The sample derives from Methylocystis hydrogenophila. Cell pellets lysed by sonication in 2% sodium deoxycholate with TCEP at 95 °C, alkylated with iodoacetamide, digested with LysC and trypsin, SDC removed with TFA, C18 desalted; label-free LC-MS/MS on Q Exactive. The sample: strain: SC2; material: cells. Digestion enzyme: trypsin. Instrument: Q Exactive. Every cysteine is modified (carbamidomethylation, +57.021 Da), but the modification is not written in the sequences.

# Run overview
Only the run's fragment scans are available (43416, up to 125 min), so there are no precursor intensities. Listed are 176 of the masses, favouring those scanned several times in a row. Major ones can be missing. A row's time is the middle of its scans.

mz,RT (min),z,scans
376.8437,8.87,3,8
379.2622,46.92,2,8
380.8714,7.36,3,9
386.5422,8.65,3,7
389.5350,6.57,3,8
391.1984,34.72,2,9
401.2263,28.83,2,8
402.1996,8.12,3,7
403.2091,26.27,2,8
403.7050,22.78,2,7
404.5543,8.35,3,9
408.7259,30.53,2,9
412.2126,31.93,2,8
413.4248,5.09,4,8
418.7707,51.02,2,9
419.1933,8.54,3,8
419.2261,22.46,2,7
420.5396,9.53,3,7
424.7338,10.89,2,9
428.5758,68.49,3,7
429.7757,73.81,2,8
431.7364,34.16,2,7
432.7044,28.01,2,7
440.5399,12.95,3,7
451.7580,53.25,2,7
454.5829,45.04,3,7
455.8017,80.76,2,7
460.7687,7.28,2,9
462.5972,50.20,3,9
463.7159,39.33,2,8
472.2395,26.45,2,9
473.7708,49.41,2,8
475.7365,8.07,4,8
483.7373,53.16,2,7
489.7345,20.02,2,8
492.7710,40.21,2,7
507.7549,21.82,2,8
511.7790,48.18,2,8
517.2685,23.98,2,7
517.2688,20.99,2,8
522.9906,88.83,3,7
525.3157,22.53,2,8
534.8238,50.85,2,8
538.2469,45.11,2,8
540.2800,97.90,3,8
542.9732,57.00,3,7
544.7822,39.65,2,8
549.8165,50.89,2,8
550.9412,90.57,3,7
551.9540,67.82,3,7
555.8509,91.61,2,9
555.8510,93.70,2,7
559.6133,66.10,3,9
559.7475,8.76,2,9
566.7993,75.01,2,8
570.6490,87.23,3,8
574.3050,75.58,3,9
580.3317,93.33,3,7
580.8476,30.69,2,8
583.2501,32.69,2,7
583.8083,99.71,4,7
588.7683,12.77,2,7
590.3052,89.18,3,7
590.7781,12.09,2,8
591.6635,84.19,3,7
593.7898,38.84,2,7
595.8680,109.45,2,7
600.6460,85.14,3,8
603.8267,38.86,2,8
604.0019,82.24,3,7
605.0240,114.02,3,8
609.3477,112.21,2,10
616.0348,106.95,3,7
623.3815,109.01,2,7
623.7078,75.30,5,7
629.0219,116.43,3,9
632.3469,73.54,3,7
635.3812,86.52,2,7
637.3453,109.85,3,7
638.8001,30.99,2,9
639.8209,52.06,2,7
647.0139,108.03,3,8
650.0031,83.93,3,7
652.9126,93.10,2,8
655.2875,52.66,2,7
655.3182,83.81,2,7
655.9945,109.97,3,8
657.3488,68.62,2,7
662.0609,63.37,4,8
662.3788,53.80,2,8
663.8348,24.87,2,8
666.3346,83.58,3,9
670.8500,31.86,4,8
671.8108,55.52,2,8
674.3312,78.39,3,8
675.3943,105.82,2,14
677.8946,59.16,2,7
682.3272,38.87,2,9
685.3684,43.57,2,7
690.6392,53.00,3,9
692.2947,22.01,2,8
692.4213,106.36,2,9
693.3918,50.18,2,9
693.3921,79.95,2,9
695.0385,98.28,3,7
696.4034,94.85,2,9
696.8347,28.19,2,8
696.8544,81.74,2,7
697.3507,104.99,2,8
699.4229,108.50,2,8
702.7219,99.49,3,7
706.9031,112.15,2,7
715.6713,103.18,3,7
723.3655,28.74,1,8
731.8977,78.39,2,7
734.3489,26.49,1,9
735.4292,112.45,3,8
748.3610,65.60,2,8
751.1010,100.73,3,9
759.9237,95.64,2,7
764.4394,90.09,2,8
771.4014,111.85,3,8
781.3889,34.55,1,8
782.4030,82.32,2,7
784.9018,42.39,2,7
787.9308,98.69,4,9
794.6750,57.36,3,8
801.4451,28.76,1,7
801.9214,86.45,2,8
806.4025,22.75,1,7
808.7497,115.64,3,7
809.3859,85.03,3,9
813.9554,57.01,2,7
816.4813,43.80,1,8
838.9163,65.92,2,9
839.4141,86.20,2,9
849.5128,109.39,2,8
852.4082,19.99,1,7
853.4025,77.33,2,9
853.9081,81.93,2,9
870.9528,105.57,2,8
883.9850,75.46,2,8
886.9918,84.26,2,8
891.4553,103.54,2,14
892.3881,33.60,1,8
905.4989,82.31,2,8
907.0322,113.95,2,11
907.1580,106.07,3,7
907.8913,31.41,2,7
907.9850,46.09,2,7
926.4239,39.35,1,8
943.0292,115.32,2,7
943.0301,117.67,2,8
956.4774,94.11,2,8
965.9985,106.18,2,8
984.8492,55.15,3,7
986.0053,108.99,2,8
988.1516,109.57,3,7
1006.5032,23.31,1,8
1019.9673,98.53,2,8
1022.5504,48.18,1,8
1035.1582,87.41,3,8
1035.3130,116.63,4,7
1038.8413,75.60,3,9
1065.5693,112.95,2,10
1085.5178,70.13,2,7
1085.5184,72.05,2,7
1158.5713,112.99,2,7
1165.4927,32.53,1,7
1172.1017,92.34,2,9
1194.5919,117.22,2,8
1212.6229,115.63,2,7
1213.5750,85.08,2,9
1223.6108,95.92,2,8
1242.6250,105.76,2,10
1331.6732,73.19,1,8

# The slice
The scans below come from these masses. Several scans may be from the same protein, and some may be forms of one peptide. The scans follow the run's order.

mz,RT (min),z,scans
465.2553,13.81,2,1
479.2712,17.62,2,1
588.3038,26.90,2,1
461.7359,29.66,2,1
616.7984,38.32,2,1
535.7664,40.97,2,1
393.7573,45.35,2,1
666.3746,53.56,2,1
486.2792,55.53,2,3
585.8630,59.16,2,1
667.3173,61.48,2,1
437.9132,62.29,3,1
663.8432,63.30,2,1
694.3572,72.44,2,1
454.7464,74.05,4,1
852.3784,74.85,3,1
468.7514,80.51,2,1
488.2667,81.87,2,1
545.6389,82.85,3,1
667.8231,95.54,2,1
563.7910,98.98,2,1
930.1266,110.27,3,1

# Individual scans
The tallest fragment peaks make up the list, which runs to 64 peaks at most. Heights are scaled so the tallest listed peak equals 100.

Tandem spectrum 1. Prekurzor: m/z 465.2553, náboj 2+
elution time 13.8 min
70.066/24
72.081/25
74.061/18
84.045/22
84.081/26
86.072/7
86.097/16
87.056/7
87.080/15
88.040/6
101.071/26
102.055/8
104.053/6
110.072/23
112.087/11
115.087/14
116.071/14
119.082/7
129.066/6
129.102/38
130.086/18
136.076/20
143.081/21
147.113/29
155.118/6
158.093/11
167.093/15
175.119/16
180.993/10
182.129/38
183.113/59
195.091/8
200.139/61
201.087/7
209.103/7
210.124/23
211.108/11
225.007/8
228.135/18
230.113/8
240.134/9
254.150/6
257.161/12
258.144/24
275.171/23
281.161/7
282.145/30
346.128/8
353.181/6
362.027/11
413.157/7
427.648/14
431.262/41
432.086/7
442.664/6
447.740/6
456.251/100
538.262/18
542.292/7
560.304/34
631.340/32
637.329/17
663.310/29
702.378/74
Peptide candidates:
1. QVAAEGVQK [0.99]
Annotation: 147.113 = y1, 275.171 = y2, 431.262 = y4, 560.304 = y5, 631.340 = y6, 702.378 = y7, 228.135 = b2, 129.102 = y1-H2O, 130.086 = y1-NH3, 257.161 = y2-H2O, 258.144 = y2-NH3, 542.292 = y5-H2O, 210.124 = b2-H2O, 211.108 = b2-NH3, 281.161 = b3-H2O, 282.145 = b3-NH3, 353.181 = b4-NH3, 538.262 = b6-H2O, 637.329 = b7-H2O, 101.071 = a1, 200.139 = a2, 456.251 = precursor-H2O^2, 115.087 = internal AA-CO, 143.081 = internal AA, 201.087 = internal AE, 72.081 = immonium V, 84.045 = immonium E-H2O, 84.081 = immonium K-NH3, 102.055 = immonium E

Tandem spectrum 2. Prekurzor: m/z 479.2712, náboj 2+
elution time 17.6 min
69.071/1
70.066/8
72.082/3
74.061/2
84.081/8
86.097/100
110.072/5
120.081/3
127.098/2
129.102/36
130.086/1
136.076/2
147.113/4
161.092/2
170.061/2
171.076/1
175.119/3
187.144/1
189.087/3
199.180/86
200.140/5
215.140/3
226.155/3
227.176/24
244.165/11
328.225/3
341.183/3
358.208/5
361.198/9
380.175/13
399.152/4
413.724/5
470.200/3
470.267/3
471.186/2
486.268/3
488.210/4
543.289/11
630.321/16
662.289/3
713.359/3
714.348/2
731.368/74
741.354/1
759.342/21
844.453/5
Peptide candidates:
1. IITSGGANPK [0.99]
Annotation: 147.113 = y1, 244.165 = y2, 358.208 = y3, 486.268 = y5, 543.289 = y6, 630.321 = y7, 731.368 = y8, 844.453 = y9, 227.176 = b2, 328.225 = b3, 129.102 = y1-H2O, 130.086 = y1-NH3, 226.155 = y2-H2O, 341.183 = y3-NH3, 713.359 = y8-H2O, 714.348 = y8-NH3, 413.724 = y9-H2O^2, 199.180 = a2, 470.267 = precursor-H2O^2, 161.092 = internal TS-CO, 171.076 = internal TS-H2O, 187.144 = internal IT-CO, 189.087 = internal TS, 215.140 = internal IT, 70.066 = immonium P, 74.061 = immonium T, 84.081 = immonium K-NH3, 86.097 = immonium L/I

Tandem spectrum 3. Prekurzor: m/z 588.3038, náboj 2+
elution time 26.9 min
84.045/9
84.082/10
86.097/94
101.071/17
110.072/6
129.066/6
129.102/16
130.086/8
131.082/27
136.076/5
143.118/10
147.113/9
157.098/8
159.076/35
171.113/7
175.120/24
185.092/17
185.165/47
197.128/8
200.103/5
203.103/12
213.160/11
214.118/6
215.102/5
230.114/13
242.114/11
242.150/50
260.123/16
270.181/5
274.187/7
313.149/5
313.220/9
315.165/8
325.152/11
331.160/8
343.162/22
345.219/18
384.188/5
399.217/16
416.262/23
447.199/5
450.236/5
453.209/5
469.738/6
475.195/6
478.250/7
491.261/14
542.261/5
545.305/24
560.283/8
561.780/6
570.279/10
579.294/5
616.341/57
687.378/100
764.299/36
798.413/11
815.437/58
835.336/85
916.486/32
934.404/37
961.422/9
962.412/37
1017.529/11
Peptide candidates:
1. SATTQAAEAAVR [0.99]
Annotation: 175.120 = y1, 274.187 = y2, 416.262 = y4, 545.305 = y5, 616.341 = y6, 687.378 = y7, 815.437 = y8, 916.486 = y9, 1017.529 = y10, 159.076 = b2, 260.123 = b3, 798.413 = y8-NH3, 399.217 = y8-H2O^2, 450.236 = y9-NH3^2, 242.114 = b3-H2O, 343.162 = b4-H2O, 542.261 = b6-H2O, 131.082 = a2, 579.294 = precursor-H2O^2, 143.118 = internal AV-CO, 171.113 = internal AV, 185.092 = internal TT-H2O, 200.103 = internal QA, 203.103 = internal TT, 230.114 = internal TQ, 242.150 = internal AAV, 313.149 = internal TTQ-H2O, 331.160 = internal TTQ, 84.045 = immonium E-H2O, 101.071 = immonium Q

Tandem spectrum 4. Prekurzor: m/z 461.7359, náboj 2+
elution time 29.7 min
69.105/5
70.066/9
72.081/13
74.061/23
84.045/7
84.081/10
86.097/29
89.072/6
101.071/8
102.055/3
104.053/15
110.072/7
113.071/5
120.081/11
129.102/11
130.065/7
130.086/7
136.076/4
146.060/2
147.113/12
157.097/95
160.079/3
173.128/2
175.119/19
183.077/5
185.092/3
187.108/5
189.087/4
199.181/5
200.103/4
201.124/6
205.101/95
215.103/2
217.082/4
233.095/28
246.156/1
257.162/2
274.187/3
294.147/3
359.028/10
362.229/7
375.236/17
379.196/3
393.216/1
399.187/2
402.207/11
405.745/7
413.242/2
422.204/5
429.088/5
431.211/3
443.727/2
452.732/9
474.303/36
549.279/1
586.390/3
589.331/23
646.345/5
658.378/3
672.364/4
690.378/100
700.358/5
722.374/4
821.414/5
Peptide candidates:
1. TMTDVTVR [0.99]
Annotation: 175.119 = y1, 274.187 = y2, 375.236 = y3, 474.303 = y4, 589.331 = y5, 690.378 = y6, 821.414 = y7, 233.095 = b2, 257.162 = y2-NH3, 672.364 = y6-H2O, 402.207 = y7-H2O^2, 74.061 = a1, 205.101 = a2, 452.732 = precursor-H2O^2, 173.128 = internal VT-CO, 187.108 = internal DV-CO, 189.087 = internal TD-CO, 201.124 = internal VT, 215.103 = internal DV, 217.082 = internal TD, 72.081 = immonium V, 104.053 = immonium M

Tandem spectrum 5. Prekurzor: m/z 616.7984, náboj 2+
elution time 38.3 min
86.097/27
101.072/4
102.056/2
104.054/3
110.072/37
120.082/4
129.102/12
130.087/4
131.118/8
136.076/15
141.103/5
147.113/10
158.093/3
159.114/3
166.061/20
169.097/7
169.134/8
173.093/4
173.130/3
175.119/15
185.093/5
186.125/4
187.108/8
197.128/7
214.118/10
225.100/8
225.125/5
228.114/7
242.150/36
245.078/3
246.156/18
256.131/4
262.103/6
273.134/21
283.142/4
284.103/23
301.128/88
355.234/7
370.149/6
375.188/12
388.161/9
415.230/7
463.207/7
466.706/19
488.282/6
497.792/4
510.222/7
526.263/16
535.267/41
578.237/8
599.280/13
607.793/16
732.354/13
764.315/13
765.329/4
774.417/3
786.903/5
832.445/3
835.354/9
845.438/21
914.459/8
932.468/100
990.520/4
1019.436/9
Peptide candidates:
1. YHSLDELEAR [0.99]
Annotation: 175.119 = y1, 246.156 = y2, 488.282 = y4, 732.354 = y6, 845.438 = y7, 932.468 = y8, 535.267 = y9^2, 301.128 = b2, 388.161 = b3, 158.093 = y1-NH3, 914.459 = y8-H2O, 526.263 = y9-H2O^2, 370.149 = b3-H2O, 273.134 = a2, 607.793 = precursor-H2O^2, 225.100 = internal HS, 245.078 = internal DE, 86.097 = immonium L/I, 102.056 = immonium E, 110.072 = immonium H, 136.076 = immonium Y

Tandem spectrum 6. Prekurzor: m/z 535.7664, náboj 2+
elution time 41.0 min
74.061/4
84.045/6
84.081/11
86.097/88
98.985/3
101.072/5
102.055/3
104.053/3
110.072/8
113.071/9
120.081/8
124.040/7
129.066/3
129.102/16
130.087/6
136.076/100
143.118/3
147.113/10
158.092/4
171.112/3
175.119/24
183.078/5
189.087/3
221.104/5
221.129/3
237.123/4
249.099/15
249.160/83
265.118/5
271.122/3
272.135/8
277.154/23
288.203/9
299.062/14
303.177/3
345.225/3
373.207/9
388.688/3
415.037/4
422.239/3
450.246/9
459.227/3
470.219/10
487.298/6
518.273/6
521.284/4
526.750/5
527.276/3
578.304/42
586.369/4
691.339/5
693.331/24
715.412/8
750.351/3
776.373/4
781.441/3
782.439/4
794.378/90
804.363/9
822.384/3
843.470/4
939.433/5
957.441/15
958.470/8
Peptide candidates:
1. LYTDGAFQR [0.99]
Annotation: 175.119 = y1, 303.177 = y2, 450.246 = y3, 521.284 = y4, 578.304 = y5, 693.331 = y6, 794.378 = y7, 957.441 = y8, 277.154 = b2, 158.092 = y1-NH3, 776.373 = y7-H2O, 388.688 = y7-H2O^2, 939.433 = y8-H2O, 470.219 = y8-H2O^2, 750.351 = b7-H2O, 249.160 = a2, 129.066 = internal GA, 237.123 = internal YT-CO, 265.118 = internal YT, 74.061 = immonium T, 84.045 = immonium Q-NH3, 86.097 = immonium L/I, 101.072 = immonium Q, 120.081 = immonium F, 136.076 = immonium Y

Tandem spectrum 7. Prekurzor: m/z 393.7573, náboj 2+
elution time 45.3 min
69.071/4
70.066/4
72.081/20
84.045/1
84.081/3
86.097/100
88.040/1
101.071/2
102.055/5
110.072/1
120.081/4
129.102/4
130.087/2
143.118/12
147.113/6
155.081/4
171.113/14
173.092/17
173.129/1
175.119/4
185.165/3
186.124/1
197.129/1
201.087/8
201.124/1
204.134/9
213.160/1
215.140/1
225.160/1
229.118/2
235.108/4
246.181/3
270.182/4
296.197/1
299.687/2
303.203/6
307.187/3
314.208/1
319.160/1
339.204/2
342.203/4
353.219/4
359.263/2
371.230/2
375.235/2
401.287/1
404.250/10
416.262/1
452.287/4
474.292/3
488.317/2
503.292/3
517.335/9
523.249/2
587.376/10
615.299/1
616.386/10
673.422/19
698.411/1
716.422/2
Peptide candidates:
1. IGVITVGK [0.99]
Annotation: 147.113 = y1, 204.134 = y2, 303.203 = y3, 404.250 = y4, 517.335 = y5, 673.422 = y7, 171.113 = b2, 270.182 = b3, 129.102 = y1-H2O, 130.087 = y1-NH3, 186.124 = y2-H2O, 143.118 = a2, 173.129 = internal TV-CO, 185.165 = internal VI-CO, 197.129 = internal IT-H2O, 201.124 = internal TV, 213.160 = internal VI, 215.140 = internal IT, 296.197 = internal VIT-H2O, 314.208 = internal VIT, 371.230 = internal GVIT, 72.081 = immonium V, 84.081 = immonium K-NH3, 86.097 = immonium L/I
Apparently also in the isolation window: AELDLVK/2 at m/z 394.23, with 201.087 = b2, 246.181 = y2, 359.263 = y3, 474.292 = y4, 587.376 = y5, 716.422 = y6

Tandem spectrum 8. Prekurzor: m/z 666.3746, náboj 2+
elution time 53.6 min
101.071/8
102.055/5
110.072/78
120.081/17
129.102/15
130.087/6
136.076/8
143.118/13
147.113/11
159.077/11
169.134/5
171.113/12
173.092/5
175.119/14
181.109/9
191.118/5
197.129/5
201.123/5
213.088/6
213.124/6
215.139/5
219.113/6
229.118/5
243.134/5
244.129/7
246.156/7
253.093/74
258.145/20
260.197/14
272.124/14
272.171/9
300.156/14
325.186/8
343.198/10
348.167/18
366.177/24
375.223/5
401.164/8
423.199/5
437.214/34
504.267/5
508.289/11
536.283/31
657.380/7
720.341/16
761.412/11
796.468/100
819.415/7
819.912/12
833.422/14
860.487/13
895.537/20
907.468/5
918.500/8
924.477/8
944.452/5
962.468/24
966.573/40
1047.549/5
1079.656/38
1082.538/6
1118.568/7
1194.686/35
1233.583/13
Peptide candidates:
1. HDIAVPVNTIPR [0.99]
Annotation: 175.119 = y1, 272.171 = y2, 796.468 = y7, 895.537 = y8, 966.573 = y9, 1079.656 = y10, 1194.686 = y11, 253.093 = b2, 366.177 = b3, 437.214 = b4, 536.283 = b5, 348.167 = b3-H2O, 508.289 = a5, 143.118 = internal AV-CO, 169.134 = internal VP-CO, 171.113 = internal AV, 197.129 = internal VP, 201.123 = internal DI-CO, 215.139 = internal TI, 229.118 = internal DI, 300.156 = internal DIA, 110.072 = immonium H

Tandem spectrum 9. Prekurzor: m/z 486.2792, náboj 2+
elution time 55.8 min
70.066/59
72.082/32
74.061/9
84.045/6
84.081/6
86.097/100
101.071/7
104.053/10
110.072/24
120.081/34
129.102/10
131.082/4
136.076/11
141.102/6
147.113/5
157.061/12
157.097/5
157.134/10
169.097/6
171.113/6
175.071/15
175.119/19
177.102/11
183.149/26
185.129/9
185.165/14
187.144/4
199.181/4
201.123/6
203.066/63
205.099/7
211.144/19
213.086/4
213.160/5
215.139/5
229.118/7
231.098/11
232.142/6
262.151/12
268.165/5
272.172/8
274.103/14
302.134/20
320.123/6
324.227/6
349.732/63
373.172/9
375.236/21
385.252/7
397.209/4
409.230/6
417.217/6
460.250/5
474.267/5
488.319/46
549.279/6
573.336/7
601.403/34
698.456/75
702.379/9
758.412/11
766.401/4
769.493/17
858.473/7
Peptide candidates:
1. SDAPLLLSR [0.99]
Annotation: 175.119 = y1, 262.151 = y2, 375.236 = y3, 488.319 = y4, 601.403 = y5, 698.456 = y6, 349.732 = y6^2, 769.493 = y7, 385.252 = y7^2, 203.066 = b2, 274.103 = b3, 175.071 = a2, 141.102 = internal AP-CO, 169.097 = internal AP, 183.149 = internal PL-CO, 201.123 = internal LS, 211.144 = internal PL, 324.227 = internal PLL, 397.209 = internal DAPL, 70.066 = immonium P, 86.097 = immonium L/I
Apparently also in the isolation window: LGVELVEGR/2 at m/z 486.28, with 171.113 = b2, 232.142 = y2, 460.250 = y4, 573.336 = y5, 702.379 = y6, 858.473 = y8

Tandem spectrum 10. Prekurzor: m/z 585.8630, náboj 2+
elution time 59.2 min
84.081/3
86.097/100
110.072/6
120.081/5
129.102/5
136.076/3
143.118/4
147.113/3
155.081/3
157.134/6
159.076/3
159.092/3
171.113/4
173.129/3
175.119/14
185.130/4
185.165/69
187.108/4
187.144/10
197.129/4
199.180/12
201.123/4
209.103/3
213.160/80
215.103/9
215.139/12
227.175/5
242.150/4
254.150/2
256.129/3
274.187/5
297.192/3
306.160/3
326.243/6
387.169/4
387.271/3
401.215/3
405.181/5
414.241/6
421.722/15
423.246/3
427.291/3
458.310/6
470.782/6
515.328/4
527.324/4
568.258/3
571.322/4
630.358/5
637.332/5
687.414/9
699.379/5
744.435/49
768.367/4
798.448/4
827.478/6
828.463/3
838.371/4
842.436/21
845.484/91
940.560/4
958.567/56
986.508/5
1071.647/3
Peptide candidates:
1. VLITGTQAIVR [0.99]
Annotation: 175.119 = y1, 274.187 = y2, 387.271 = y3, 458.310 = y4, 687.414 = y6, 744.435 = y7, 845.484 = y8, 423.246 = y8^2, 958.567 = y9, 1071.647 = y10, 213.160 = b2, 326.243 = b3, 427.291 = b4, 827.478 = y8-H2O, 828.463 = y8-NH3, 414.241 = y8-H2O^2, 940.560 = y9-H2O, 470.782 = y9-H2O^2, 527.324 = y10-H2O^2, 185.165 = a2, 159.076 = internal TG, 187.144 = internal IT-CO, 197.129 = internal IT-H2O, 199.180 = internal LI-CO, 215.139 = internal IT, 227.175 = internal LI, 86.097 = immonium L/I
Apparently also in the isolation window: ALGMVQGLPER/2 at m/z 585.82, with 185.130 = b2, 242.150 = b3, 401.215 = y3, 571.322 = y5, 699.379 = y6, 798.448 = y7, 986.508 = y9

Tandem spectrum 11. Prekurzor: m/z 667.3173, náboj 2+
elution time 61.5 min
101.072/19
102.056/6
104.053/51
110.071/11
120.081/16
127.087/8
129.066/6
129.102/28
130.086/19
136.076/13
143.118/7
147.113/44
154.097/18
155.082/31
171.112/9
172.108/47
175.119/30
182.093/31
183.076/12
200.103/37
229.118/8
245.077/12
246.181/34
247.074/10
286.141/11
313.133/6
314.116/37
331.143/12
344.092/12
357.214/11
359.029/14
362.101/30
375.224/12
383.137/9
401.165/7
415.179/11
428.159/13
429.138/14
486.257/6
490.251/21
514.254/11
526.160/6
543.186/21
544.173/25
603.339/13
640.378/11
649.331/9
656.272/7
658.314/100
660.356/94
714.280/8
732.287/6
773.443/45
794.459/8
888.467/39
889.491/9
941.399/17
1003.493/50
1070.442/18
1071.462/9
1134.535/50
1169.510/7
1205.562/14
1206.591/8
Peptide candidates:
1. QAMDDLGLDEVK [0.99]
Annotation: 147.113 = y1, 246.181 = y2, 375.224 = y3, 490.251 = y4, 603.339 = y5, 660.356 = y6, 773.443 = y7, 888.467 = y8, 1003.493 = y9, 1134.535 = y10, 1205.562 = y11, 200.103 = b2, 331.143 = b3, 129.102 = y1-H2O, 130.086 = y1-NH3, 357.214 = y3-H2O, 182.093 = b2-H2O, 183.076 = b2-NH3, 313.133 = b3-H2O, 314.116 = b3-NH3, 428.159 = b4-H2O, 543.186 = b5-H2O, 544.173 = b5-NH3, 656.272 = b6-H2O, 714.280 = b7-NH3, 941.399 = b9-H2O, 1070.442 = b10-H2O, 1169.510 = b11-H2O, 101.072 = a1, 172.108 = a2, 658.314 = precursor-H2O^2, 143.118 = internal LG-CO, 171.112 = internal LG, 229.118 = internal DL, 245.077 = internal DE, 247.074 = internal MD, 286.141 = internal DLG, 362.101 = internal MDD, 401.165 = internal DDLG, 415.179 = internal GLDE, 102.056 = immonium E, 104.053 = immonium M

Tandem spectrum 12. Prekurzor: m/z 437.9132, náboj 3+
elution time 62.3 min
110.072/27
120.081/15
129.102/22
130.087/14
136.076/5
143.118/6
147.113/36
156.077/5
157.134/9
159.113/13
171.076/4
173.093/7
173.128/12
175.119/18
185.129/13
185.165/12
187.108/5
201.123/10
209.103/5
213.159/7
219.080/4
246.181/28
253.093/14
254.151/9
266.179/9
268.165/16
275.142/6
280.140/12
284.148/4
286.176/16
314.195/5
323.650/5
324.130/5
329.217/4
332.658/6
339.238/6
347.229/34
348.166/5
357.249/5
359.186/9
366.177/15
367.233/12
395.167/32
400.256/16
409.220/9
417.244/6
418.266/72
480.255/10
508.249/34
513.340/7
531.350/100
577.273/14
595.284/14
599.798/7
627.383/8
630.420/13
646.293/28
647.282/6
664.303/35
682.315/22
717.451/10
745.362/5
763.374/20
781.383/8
Peptide candidates:
1. AAHDLSSVLATVK [0.99]
Annotation: 147.113 = y1, 246.181 = y2, 347.229 = y3, 418.266 = y4, 531.350 = y5, 266.179 = y5^2, 630.420 = y6, 717.451 = y7, 280.140 = b3, 395.167 = b4, 508.249 = b5, 595.284 = b6, 682.315 = b7, 781.383 = b8, 129.102 = y1-H2O, 130.087 = y1-NH3, 329.217 = y3-H2O, 400.256 = y4-H2O, 201.123 = y4-NH3^2, 513.340 = y5-H2O, 577.273 = b6-H2O, 664.303 = b7-H2O, 332.658 = b7-H2O^2, 763.374 = b8-H2O, 480.255 = a5, 157.134 = internal LA-CO, 159.113 = internal SV-CO, 173.093 = internal AT, 185.129 = internal LA, 185.165 = internal VL-CO, 187.108 = internal SV, 209.103 = internal AH, 213.159 = internal VL, 253.093 = internal HD, 268.165 = internal LAT-H2O, 286.176 = internal LAT, 324.130 = internal AHD, 366.177 = internal HDL, 110.072 = immonium H

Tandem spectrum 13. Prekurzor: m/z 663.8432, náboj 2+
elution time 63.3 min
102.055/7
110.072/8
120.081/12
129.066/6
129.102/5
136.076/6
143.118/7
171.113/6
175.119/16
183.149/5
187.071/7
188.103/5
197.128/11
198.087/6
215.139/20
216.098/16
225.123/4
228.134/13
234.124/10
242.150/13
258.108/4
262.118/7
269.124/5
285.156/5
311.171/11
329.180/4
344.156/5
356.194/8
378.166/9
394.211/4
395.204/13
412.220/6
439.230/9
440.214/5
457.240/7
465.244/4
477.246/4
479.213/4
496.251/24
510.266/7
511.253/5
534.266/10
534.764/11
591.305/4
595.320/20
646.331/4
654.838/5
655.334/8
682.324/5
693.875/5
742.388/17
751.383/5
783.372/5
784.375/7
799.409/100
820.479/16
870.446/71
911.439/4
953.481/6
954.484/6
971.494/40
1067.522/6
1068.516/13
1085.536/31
Peptide candidates:
1. AGLNTAGFVTGYR [0.99]
Annotation: 175.119 = y1, 395.204 = y3, 496.251 = y4, 595.320 = y5, 742.388 = y6, 799.409 = y7, 870.446 = y8, 971.494 = y9, 1085.536 = y10, 129.066 = b2, 242.150 = b3, 356.194 = b4, 457.240 = b5, 953.481 = y9-H2O, 477.246 = y9-H2O^2, 1067.522 = y10-H2O, 1068.516 = y10-NH3, 534.266 = y10-H2O^2, 534.764 = y10-NH3^2, 591.305 = y11-NH3^2, 439.230 = b5-H2O, 440.214 = b5-NH3, 510.266 = b6-H2O, 511.253 = b6-NH3, 654.838 = precursor-H2O^2, 655.334 = precursor-NH3^2, 143.118 = internal GL-CO, 171.113 = internal GL, 188.103 = internal NT-CO, 198.087 = internal NT-H2O, 216.098 = internal NT, 228.134 = internal LN, 285.156 = internal GLN, 311.171 = internal LNT-H2O, 329.180 = internal LNT, 344.156 = internal NTAG, 120.081 = immonium F, 136.076 = immonium Y, 954.484 = y9-H2O 13C

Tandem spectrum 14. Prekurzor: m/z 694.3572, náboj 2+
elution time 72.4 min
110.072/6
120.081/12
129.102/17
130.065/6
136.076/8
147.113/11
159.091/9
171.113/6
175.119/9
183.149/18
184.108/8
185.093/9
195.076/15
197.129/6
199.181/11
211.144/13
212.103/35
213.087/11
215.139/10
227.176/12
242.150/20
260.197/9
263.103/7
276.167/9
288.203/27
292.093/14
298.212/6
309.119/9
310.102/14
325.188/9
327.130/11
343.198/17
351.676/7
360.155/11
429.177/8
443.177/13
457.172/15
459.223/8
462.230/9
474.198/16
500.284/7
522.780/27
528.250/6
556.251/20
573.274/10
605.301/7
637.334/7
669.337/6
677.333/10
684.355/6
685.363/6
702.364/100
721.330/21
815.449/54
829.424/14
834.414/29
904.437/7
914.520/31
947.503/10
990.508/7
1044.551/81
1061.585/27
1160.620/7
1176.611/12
Peptide candidates:
1. NPDFVLPSEEIK [0.99]
Annotation: 147.113 = y1, 260.197 = y2, 702.364 = y6, 815.449 = y7, 914.520 = y8, 1061.585 = y9, 1176.611 = y10, 637.334 = y11^2, 212.103 = b2, 327.130 = b3, 474.198 = b4, 129.102 = y1-H2O, 684.355 = y6-H2O, 1044.551 = y9-NH3, 522.780 = y9-NH3^2, 195.076 = b2-NH3, 309.119 = b3-H2O, 310.102 = b3-NH3, 457.172 = b4-NH3, 184.108 = a2, 183.149 = internal LP-CO, 185.093 = internal PS, 211.144 = internal LP, 213.087 = internal PD, 263.103 = internal DF, 360.155 = internal PDF, 443.177 = internal PSEE, 459.223 = internal PDFV, 120.081 = immonium F
Apparently also in the isolation window: AGLTPIICVGETR/2 at m/z 693.87, with 175.119 = y1, 242.150 = b3, 276.167 = y2, 343.198 = b4, 462.230 = y4, 721.330 = y6, 834.414 = y7, 947.503 = y8

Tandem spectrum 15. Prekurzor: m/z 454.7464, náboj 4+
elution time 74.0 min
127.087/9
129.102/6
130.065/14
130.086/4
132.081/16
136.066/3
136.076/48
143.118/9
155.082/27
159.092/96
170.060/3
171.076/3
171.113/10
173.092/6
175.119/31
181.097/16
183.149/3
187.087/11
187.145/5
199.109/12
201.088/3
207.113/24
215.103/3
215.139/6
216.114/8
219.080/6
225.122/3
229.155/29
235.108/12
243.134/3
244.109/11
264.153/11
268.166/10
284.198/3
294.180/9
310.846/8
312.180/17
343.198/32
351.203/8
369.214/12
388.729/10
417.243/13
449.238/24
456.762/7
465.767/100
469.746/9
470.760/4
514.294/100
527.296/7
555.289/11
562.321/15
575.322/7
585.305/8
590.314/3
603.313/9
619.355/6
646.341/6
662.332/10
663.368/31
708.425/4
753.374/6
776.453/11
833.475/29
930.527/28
Peptide candidates:
1. YAPTIGWPPGLTIHHR [0.99]
Annotation: 175.119 = y1, 312.180 = y2, 449.238 = y3, 225.122 = y3^2, 562.321 = y4, 663.368 = y5, 776.453 = y6, 388.729 = y6^2, 833.475 = y7, 417.243 = y7^2, 930.527 = y8, 465.767 = y8^2, 310.846 = y8^3, 514.294 = y9^2, 343.198 = y9^3, 235.108 = b2, 603.313 = b6, 646.341 = y5-NH3, 456.762 = y8-H2O^2, 585.305 = b6-H2O, 207.113 = a2, 575.322 = a6, 127.087 = internal PG-CO, 143.118 = internal IG-CO, 155.082 = internal PG, 171.113 = internal IG, 181.097 = internal PT-H2O, 187.145 = internal TI-CO, 199.109 = internal PT, 215.139 = internal TI, 216.114 = internal GW-CO, 244.109 = internal GW, 268.166 = internal PGL, 369.214 = internal PTIG, 555.289 = internal PTIGW, 619.355 = internal PGLTIH, 136.076 = immonium Y, 159.092 = immonium W

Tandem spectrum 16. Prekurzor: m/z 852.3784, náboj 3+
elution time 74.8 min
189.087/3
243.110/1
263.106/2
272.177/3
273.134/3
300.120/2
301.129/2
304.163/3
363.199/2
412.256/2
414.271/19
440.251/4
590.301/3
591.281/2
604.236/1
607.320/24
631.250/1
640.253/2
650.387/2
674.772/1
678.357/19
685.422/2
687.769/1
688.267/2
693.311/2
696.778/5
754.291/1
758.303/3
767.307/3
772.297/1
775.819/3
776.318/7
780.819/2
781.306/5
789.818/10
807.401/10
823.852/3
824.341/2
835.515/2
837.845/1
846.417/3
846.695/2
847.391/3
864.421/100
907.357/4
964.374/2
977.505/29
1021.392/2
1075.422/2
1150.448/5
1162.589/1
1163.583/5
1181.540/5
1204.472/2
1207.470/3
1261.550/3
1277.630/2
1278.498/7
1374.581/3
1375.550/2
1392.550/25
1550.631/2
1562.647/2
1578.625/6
Peptide candidates:
1. STEGYTHMGGEGANWIGEAPFSTR [0.99]
Annotation: 363.199 = y3, 607.320 = y5, 304.163 = y5^2, 678.357 = y6, 807.401 = y7, 864.421 = y8, 977.505 = y9, 1163.583 = y10, 1277.630 = y11, 189.087 = b2, 776.318 = b7, 907.357 = b8, 964.374 = b9, 1150.448 = b11, 1207.470 = b12, 604.236 = b12^2, 1278.498 = b13, 1392.550 = b14, 696.778 = b14^2, 1578.625 = b15, 789.818 = b15^2, 846.417 = y8-H2O, 847.391 = y8-NH3, 300.120 = b3-H2O, 758.303 = b7-H2O, 687.769 = b14-H2O^2, 688.267 = b14-NH3^2, 780.819 = b15-H2O^2, 781.306 = b15-NH3^2, 837.845 = b16-NH3^2, 1550.631 = a15, 243.110 = internal GAN, 273.134 = internal NW-CO, 301.129 = internal NW

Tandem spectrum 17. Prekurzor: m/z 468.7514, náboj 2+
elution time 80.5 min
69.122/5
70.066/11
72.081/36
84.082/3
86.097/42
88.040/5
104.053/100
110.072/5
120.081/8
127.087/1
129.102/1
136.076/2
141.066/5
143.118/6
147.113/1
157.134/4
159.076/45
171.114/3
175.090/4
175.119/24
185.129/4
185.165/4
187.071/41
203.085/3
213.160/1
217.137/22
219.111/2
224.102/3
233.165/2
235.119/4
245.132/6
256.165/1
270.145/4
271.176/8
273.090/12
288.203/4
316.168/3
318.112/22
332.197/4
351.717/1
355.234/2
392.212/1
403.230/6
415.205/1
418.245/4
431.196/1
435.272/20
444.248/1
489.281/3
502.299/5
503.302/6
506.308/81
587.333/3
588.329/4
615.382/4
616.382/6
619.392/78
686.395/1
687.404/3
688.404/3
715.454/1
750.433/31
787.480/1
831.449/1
Peptide candidates:
1. DAMLAFIR [0.99]
Annotation: 175.119 = y1, 288.203 = y2, 435.272 = y3, 506.308 = y4, 619.392 = y5, 750.433 = y6, 187.071 = b2, 318.112 = b3, 431.196 = b4, 271.176 = y2-NH3, 418.245 = y3-NH3, 489.281 = y4-NH3, 88.040 = a1, 159.076 = a2, 157.134 = internal LA-CO, 175.090 = internal AM-CO, 185.129 = internal LA, 203.085 = internal AM, 217.137 = internal ML-CO, 219.111 = internal AF, 245.132 = internal ML, 316.168 = internal AML, 332.197 = internal LAF, 86.097 = immonium L/I, 104.053 = immonium M, 120.081 = immonium F

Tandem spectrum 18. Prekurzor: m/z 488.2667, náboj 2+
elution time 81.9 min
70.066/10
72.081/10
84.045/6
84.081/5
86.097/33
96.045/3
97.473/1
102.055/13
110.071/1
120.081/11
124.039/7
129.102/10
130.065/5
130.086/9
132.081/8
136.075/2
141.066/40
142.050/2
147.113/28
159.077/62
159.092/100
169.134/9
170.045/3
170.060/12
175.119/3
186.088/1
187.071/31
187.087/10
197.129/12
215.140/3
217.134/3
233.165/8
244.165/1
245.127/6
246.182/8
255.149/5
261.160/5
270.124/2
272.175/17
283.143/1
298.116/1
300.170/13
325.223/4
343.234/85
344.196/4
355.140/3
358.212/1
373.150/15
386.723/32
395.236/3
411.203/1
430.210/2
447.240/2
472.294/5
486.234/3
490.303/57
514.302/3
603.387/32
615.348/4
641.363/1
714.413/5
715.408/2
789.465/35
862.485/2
Peptide candidates:
1. GEWLFPVK [0.99]
Annotation: 147.113 = y1, 246.182 = y2, 343.234 = y3, 490.303 = y4, 603.387 = y5, 789.465 = y6, 395.236 = y6^2, 187.071 = b2, 373.150 = b3, 486.234 = b4, 129.102 = y1-H2O, 130.086 = y1-NH3, 325.223 = y3-H2O, 472.294 = y4-H2O, 386.723 = y6-NH3^2, 355.140 = b3-H2O, 159.077 = a2, 169.134 = internal PV-CO, 197.129 = internal PV, 217.134 = internal FP-CO, 233.165 = internal LF-CO, 245.127 = internal FP, 261.160 = internal LF, 272.175 = internal WL-CO, 300.170 = internal WL, 344.196 = internal FPV, 358.212 = internal LFP, 447.240 = internal WLF, 70.066 = immonium P, 72.081 = immonium V, 84.045 = immonium E-H2O, 84.081 = immonium K-NH3, 86.097 = immonium L/I, 102.055 = immonium E, 120.081 = immonium F, 159.092 = immonium W

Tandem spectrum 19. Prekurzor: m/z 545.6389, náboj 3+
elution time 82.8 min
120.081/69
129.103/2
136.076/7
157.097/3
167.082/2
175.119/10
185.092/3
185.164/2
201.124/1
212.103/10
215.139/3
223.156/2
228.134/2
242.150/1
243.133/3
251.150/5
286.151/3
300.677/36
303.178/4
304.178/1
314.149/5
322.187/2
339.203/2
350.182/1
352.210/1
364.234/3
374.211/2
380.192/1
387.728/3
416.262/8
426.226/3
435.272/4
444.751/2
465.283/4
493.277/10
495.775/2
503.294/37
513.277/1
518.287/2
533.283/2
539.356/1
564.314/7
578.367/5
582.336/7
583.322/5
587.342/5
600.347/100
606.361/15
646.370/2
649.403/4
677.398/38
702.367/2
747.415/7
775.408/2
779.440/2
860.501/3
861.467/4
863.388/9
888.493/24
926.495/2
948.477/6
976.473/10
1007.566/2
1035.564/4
Peptide candidates:
1. LELHLAPNFPSLQR [0.99]
Annotation: 175.119 = y1, 303.178 = y2, 416.262 = y3, 503.294 = y4, 600.347 = y5, 300.677 = y5^2, 747.415 = y6, 374.211 = y6^2, 243.133 = b2, 493.277 = b4, 606.361 = b5, 677.398 = b6, 339.203 = b6^2, 387.728 = b7^2, 888.493 = b8, 444.751 = b8^2, 1035.564 = b9, 518.287 = b9^2, 286.151 = y2-NH3, 582.336 = y5-H2O, 583.322 = y5-NH3, 215.139 = a2, 465.283 = a4, 578.367 = a5, 649.403 = a6, 860.501 = a8, 1007.566 = a9, 157.097 = internal PS-CO, 167.082 = internal PS-H2O, 185.092 = internal PS, 201.124 = internal SL, 212.103 = internal PN, 223.156 = internal LH-CO, 242.150 = internal LQ, 251.150 = internal LH, 322.187 = internal HLA, 364.234 = internal LHL, 380.192 = internal ELH, 435.272 = internal LHLA, 120.081 = immonium F

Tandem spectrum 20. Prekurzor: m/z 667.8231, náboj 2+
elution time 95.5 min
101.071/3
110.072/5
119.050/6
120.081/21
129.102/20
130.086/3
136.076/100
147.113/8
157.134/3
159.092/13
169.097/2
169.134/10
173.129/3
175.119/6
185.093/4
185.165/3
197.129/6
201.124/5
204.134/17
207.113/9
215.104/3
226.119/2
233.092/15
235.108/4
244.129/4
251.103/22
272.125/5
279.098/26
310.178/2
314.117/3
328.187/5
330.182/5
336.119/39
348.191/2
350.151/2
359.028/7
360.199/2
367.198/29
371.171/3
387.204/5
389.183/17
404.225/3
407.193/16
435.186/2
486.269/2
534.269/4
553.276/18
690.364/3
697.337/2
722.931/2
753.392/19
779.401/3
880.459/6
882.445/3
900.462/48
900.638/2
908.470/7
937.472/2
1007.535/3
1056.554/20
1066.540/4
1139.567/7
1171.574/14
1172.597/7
Peptide candidates:
1. YDGVFSLWYGK [0.60]
2. YDGVFSIWYGK [0.35]
Annotation for the first candidate: 147.113 = y1, 204.134 = y2, 367.198 = y3, 553.276 = y4, 753.392 = y6, 900.462 = y7, 1056.554 = y9, 1171.574 = y10, 279.098 = b2, 336.119 = b3, 435.186 = b4, 129.102 = y1-H2O, 130.086 = y1-NH3, 882.445 = y7-H2O, 251.103 = a2, 407.193 = a4, 173.129 = internal SL-CO, 201.124 = internal SL, 207.113 = internal FS-CO, 235.108 = internal FS, 272.125 = internal DGV, 330.182 = internal FSL-H2O, 348.191 = internal FSL, 350.151 = internal WY, 387.204 = internal SLW, 534.269 = internal FSLW, 120.081 = immonium F, 136.076 = immonium Y, 159.092 = immonium W

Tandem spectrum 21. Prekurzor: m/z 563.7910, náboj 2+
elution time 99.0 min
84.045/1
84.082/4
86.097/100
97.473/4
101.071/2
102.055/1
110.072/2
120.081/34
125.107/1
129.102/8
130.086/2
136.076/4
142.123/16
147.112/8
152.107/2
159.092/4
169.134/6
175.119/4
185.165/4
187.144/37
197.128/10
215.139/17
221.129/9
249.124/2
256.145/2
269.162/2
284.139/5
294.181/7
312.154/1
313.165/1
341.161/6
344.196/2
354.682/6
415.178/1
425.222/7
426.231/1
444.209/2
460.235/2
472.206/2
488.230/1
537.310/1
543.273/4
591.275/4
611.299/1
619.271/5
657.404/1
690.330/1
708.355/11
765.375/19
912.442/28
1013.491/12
Peptide candidates:
1. ITFGPWMFK [0.99]
Annotation: 147.112 = y1, 294.181 = y2, 425.222 = y3, 611.299 = y4, 708.355 = y5, 354.682 = y5^2, 765.375 = y6, 912.442 = y7, 1013.491 = y8, 215.139 = b2, 129.102 = y1-H2O, 130.086 = y1-NH3, 197.128 = b2-H2O, 344.196 = b3-H2O, 187.144 = a2, 221.129 = internal TF-CO, 249.124 = internal TF, 256.145 = internal PW-CO, 284.139 = internal PW, 341.161 = internal GPW, 415.178 = internal PWM, 488.230 = internal FGPW, 84.082 = immonium K-NH3, 86.097 = immonium L/I, 120.081 = immonium F, 159.092 = immonium W

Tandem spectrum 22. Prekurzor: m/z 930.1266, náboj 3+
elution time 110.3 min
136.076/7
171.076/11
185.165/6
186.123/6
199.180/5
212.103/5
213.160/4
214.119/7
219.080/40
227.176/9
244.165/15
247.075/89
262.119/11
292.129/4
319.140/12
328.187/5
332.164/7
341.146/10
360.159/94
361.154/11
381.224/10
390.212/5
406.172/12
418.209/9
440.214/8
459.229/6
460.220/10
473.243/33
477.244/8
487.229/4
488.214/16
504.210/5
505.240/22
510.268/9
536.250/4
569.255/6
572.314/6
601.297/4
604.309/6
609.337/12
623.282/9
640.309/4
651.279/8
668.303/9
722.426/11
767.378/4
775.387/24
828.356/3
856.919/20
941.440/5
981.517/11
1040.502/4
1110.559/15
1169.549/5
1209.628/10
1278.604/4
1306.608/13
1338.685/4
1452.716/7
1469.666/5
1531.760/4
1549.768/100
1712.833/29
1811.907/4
Peptide candidates: no peptide assigned

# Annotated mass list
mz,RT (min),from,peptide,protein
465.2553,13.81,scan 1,QVAAEGVQK,Indolepyruvate ferredoxin oxidoreductase family protein (A0A3G8M3W8)
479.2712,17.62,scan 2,IITSGGANPK,Indolepyruvate ferredoxin oxidoreductase family protein (A0A3G8M3W8)
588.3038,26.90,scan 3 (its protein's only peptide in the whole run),SATTQAAEAAVR,Peptidoglycan-binding protein (A0A3G8M5K4) (rests on one peptide)
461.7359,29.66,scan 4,TMTDVTVR,Indolepyruvate ferredoxin oxidoreductase family protein (A0A3G8M3W8)
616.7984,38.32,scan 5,YHSLDELEAR,Indolepyruvate ferredoxin oxidoreductase family protein (A0A3G8M3W8)
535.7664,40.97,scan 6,LYTDGAFQR,Indolepyruvate ferredoxin oxidoreductase family protein (A0A3G8M3W8)
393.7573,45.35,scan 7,IGVITVGK,Indolepyruvate ferredoxin oxidoreductase family protein (A0A3G8M3W8)
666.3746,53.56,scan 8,HDIAVPVNTIPR,FAD-binding oxidoreductase (A0ABX6EH83)
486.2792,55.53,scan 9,SDAPLLLSR,FAD-binding oxidoreductase (A0ABX6EH83)
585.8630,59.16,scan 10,VLITGTQAIVR,Indolepyruvate ferredoxin oxidoreductase family protein (A0A3G8M3W8)
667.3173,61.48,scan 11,QAMDDLGLDEVK,Indolepyruvate ferredoxin oxidoreductase family protein (A0A3G8M3W8)
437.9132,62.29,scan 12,AAHDLSSVLATVK,Indolepyruvate ferredoxin oxidoreductase family protein (A0A3G8M3W8)
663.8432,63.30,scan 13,AGLNTAGFVTGYR,Indolepyruvate ferredoxin oxidoreductase family protein (A0A3G8M3W8)
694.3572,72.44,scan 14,NPDFVLPSEEIK,Indolepyruvate ferredoxin oxidoreductase family protein (A0A3G8M3W8)
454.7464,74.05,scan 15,YAPTIGWPPGLTIHHR,Indolepyruvate ferredoxin oxidoreductase family protein (A0A3G8M3W8)
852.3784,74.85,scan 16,STEGYTHMGGEGANWIGEAPFSTR,Indolepyruvate ferredoxin oxidoreductase family protein (A0A3G8M3W8)
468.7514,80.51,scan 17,DAMLAFIR,Indolepyruvate ferredoxin oxidoreductase family protein (A0A3G8M3W8)
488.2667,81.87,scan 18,GEWLFPVK,Indolepyruvate ferredoxin oxidoreductase family protein (A0A3G8M3W8)
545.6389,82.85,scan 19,LELHLAPNFPSLQR,Indolepyruvate ferredoxin oxidoreductase family protein (A0A3G8M3W8)
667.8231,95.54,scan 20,YDGVFSLWYGK (I or L uncertain),Indolepyruvate ferredoxin oxidoreductase family protein (A0A3G8M3W8)
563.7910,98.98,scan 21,ITFGPWMFK,Indolepyruvate ferredoxin oxidoreductase family protein (A0A3G8M3W8)
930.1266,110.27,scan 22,no label,-

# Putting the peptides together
- Scans 1, 2, 4, 5, 6, 7, 10, 11, 12, 13, 14, 15, 16, 17, 18, 19, 20 and 21: 18 peptides of Indolepyruvate ferredoxin oxidoreductase family protein (EHO51_02045, A0A3G8M3W8, Methylocystis rosea). These scans cover residues 31-41, 53-65, 117-127, 267-274, 281-298, 305-316, 383-390, 409-418, 431-438, 476-499, 559-567, 578-593, 840-851, 926-938, 1020-1028, 1040-1053 and 1063-1071 of its 1171 residues.
- Scans 8 and 9: 2 peptides of FAD-binding oxidoreductase (F7D13_08840, A0ABX6EH83, Methylocystis rosea). These scans cover residues 6-14 and 352-363 of its 474 residues.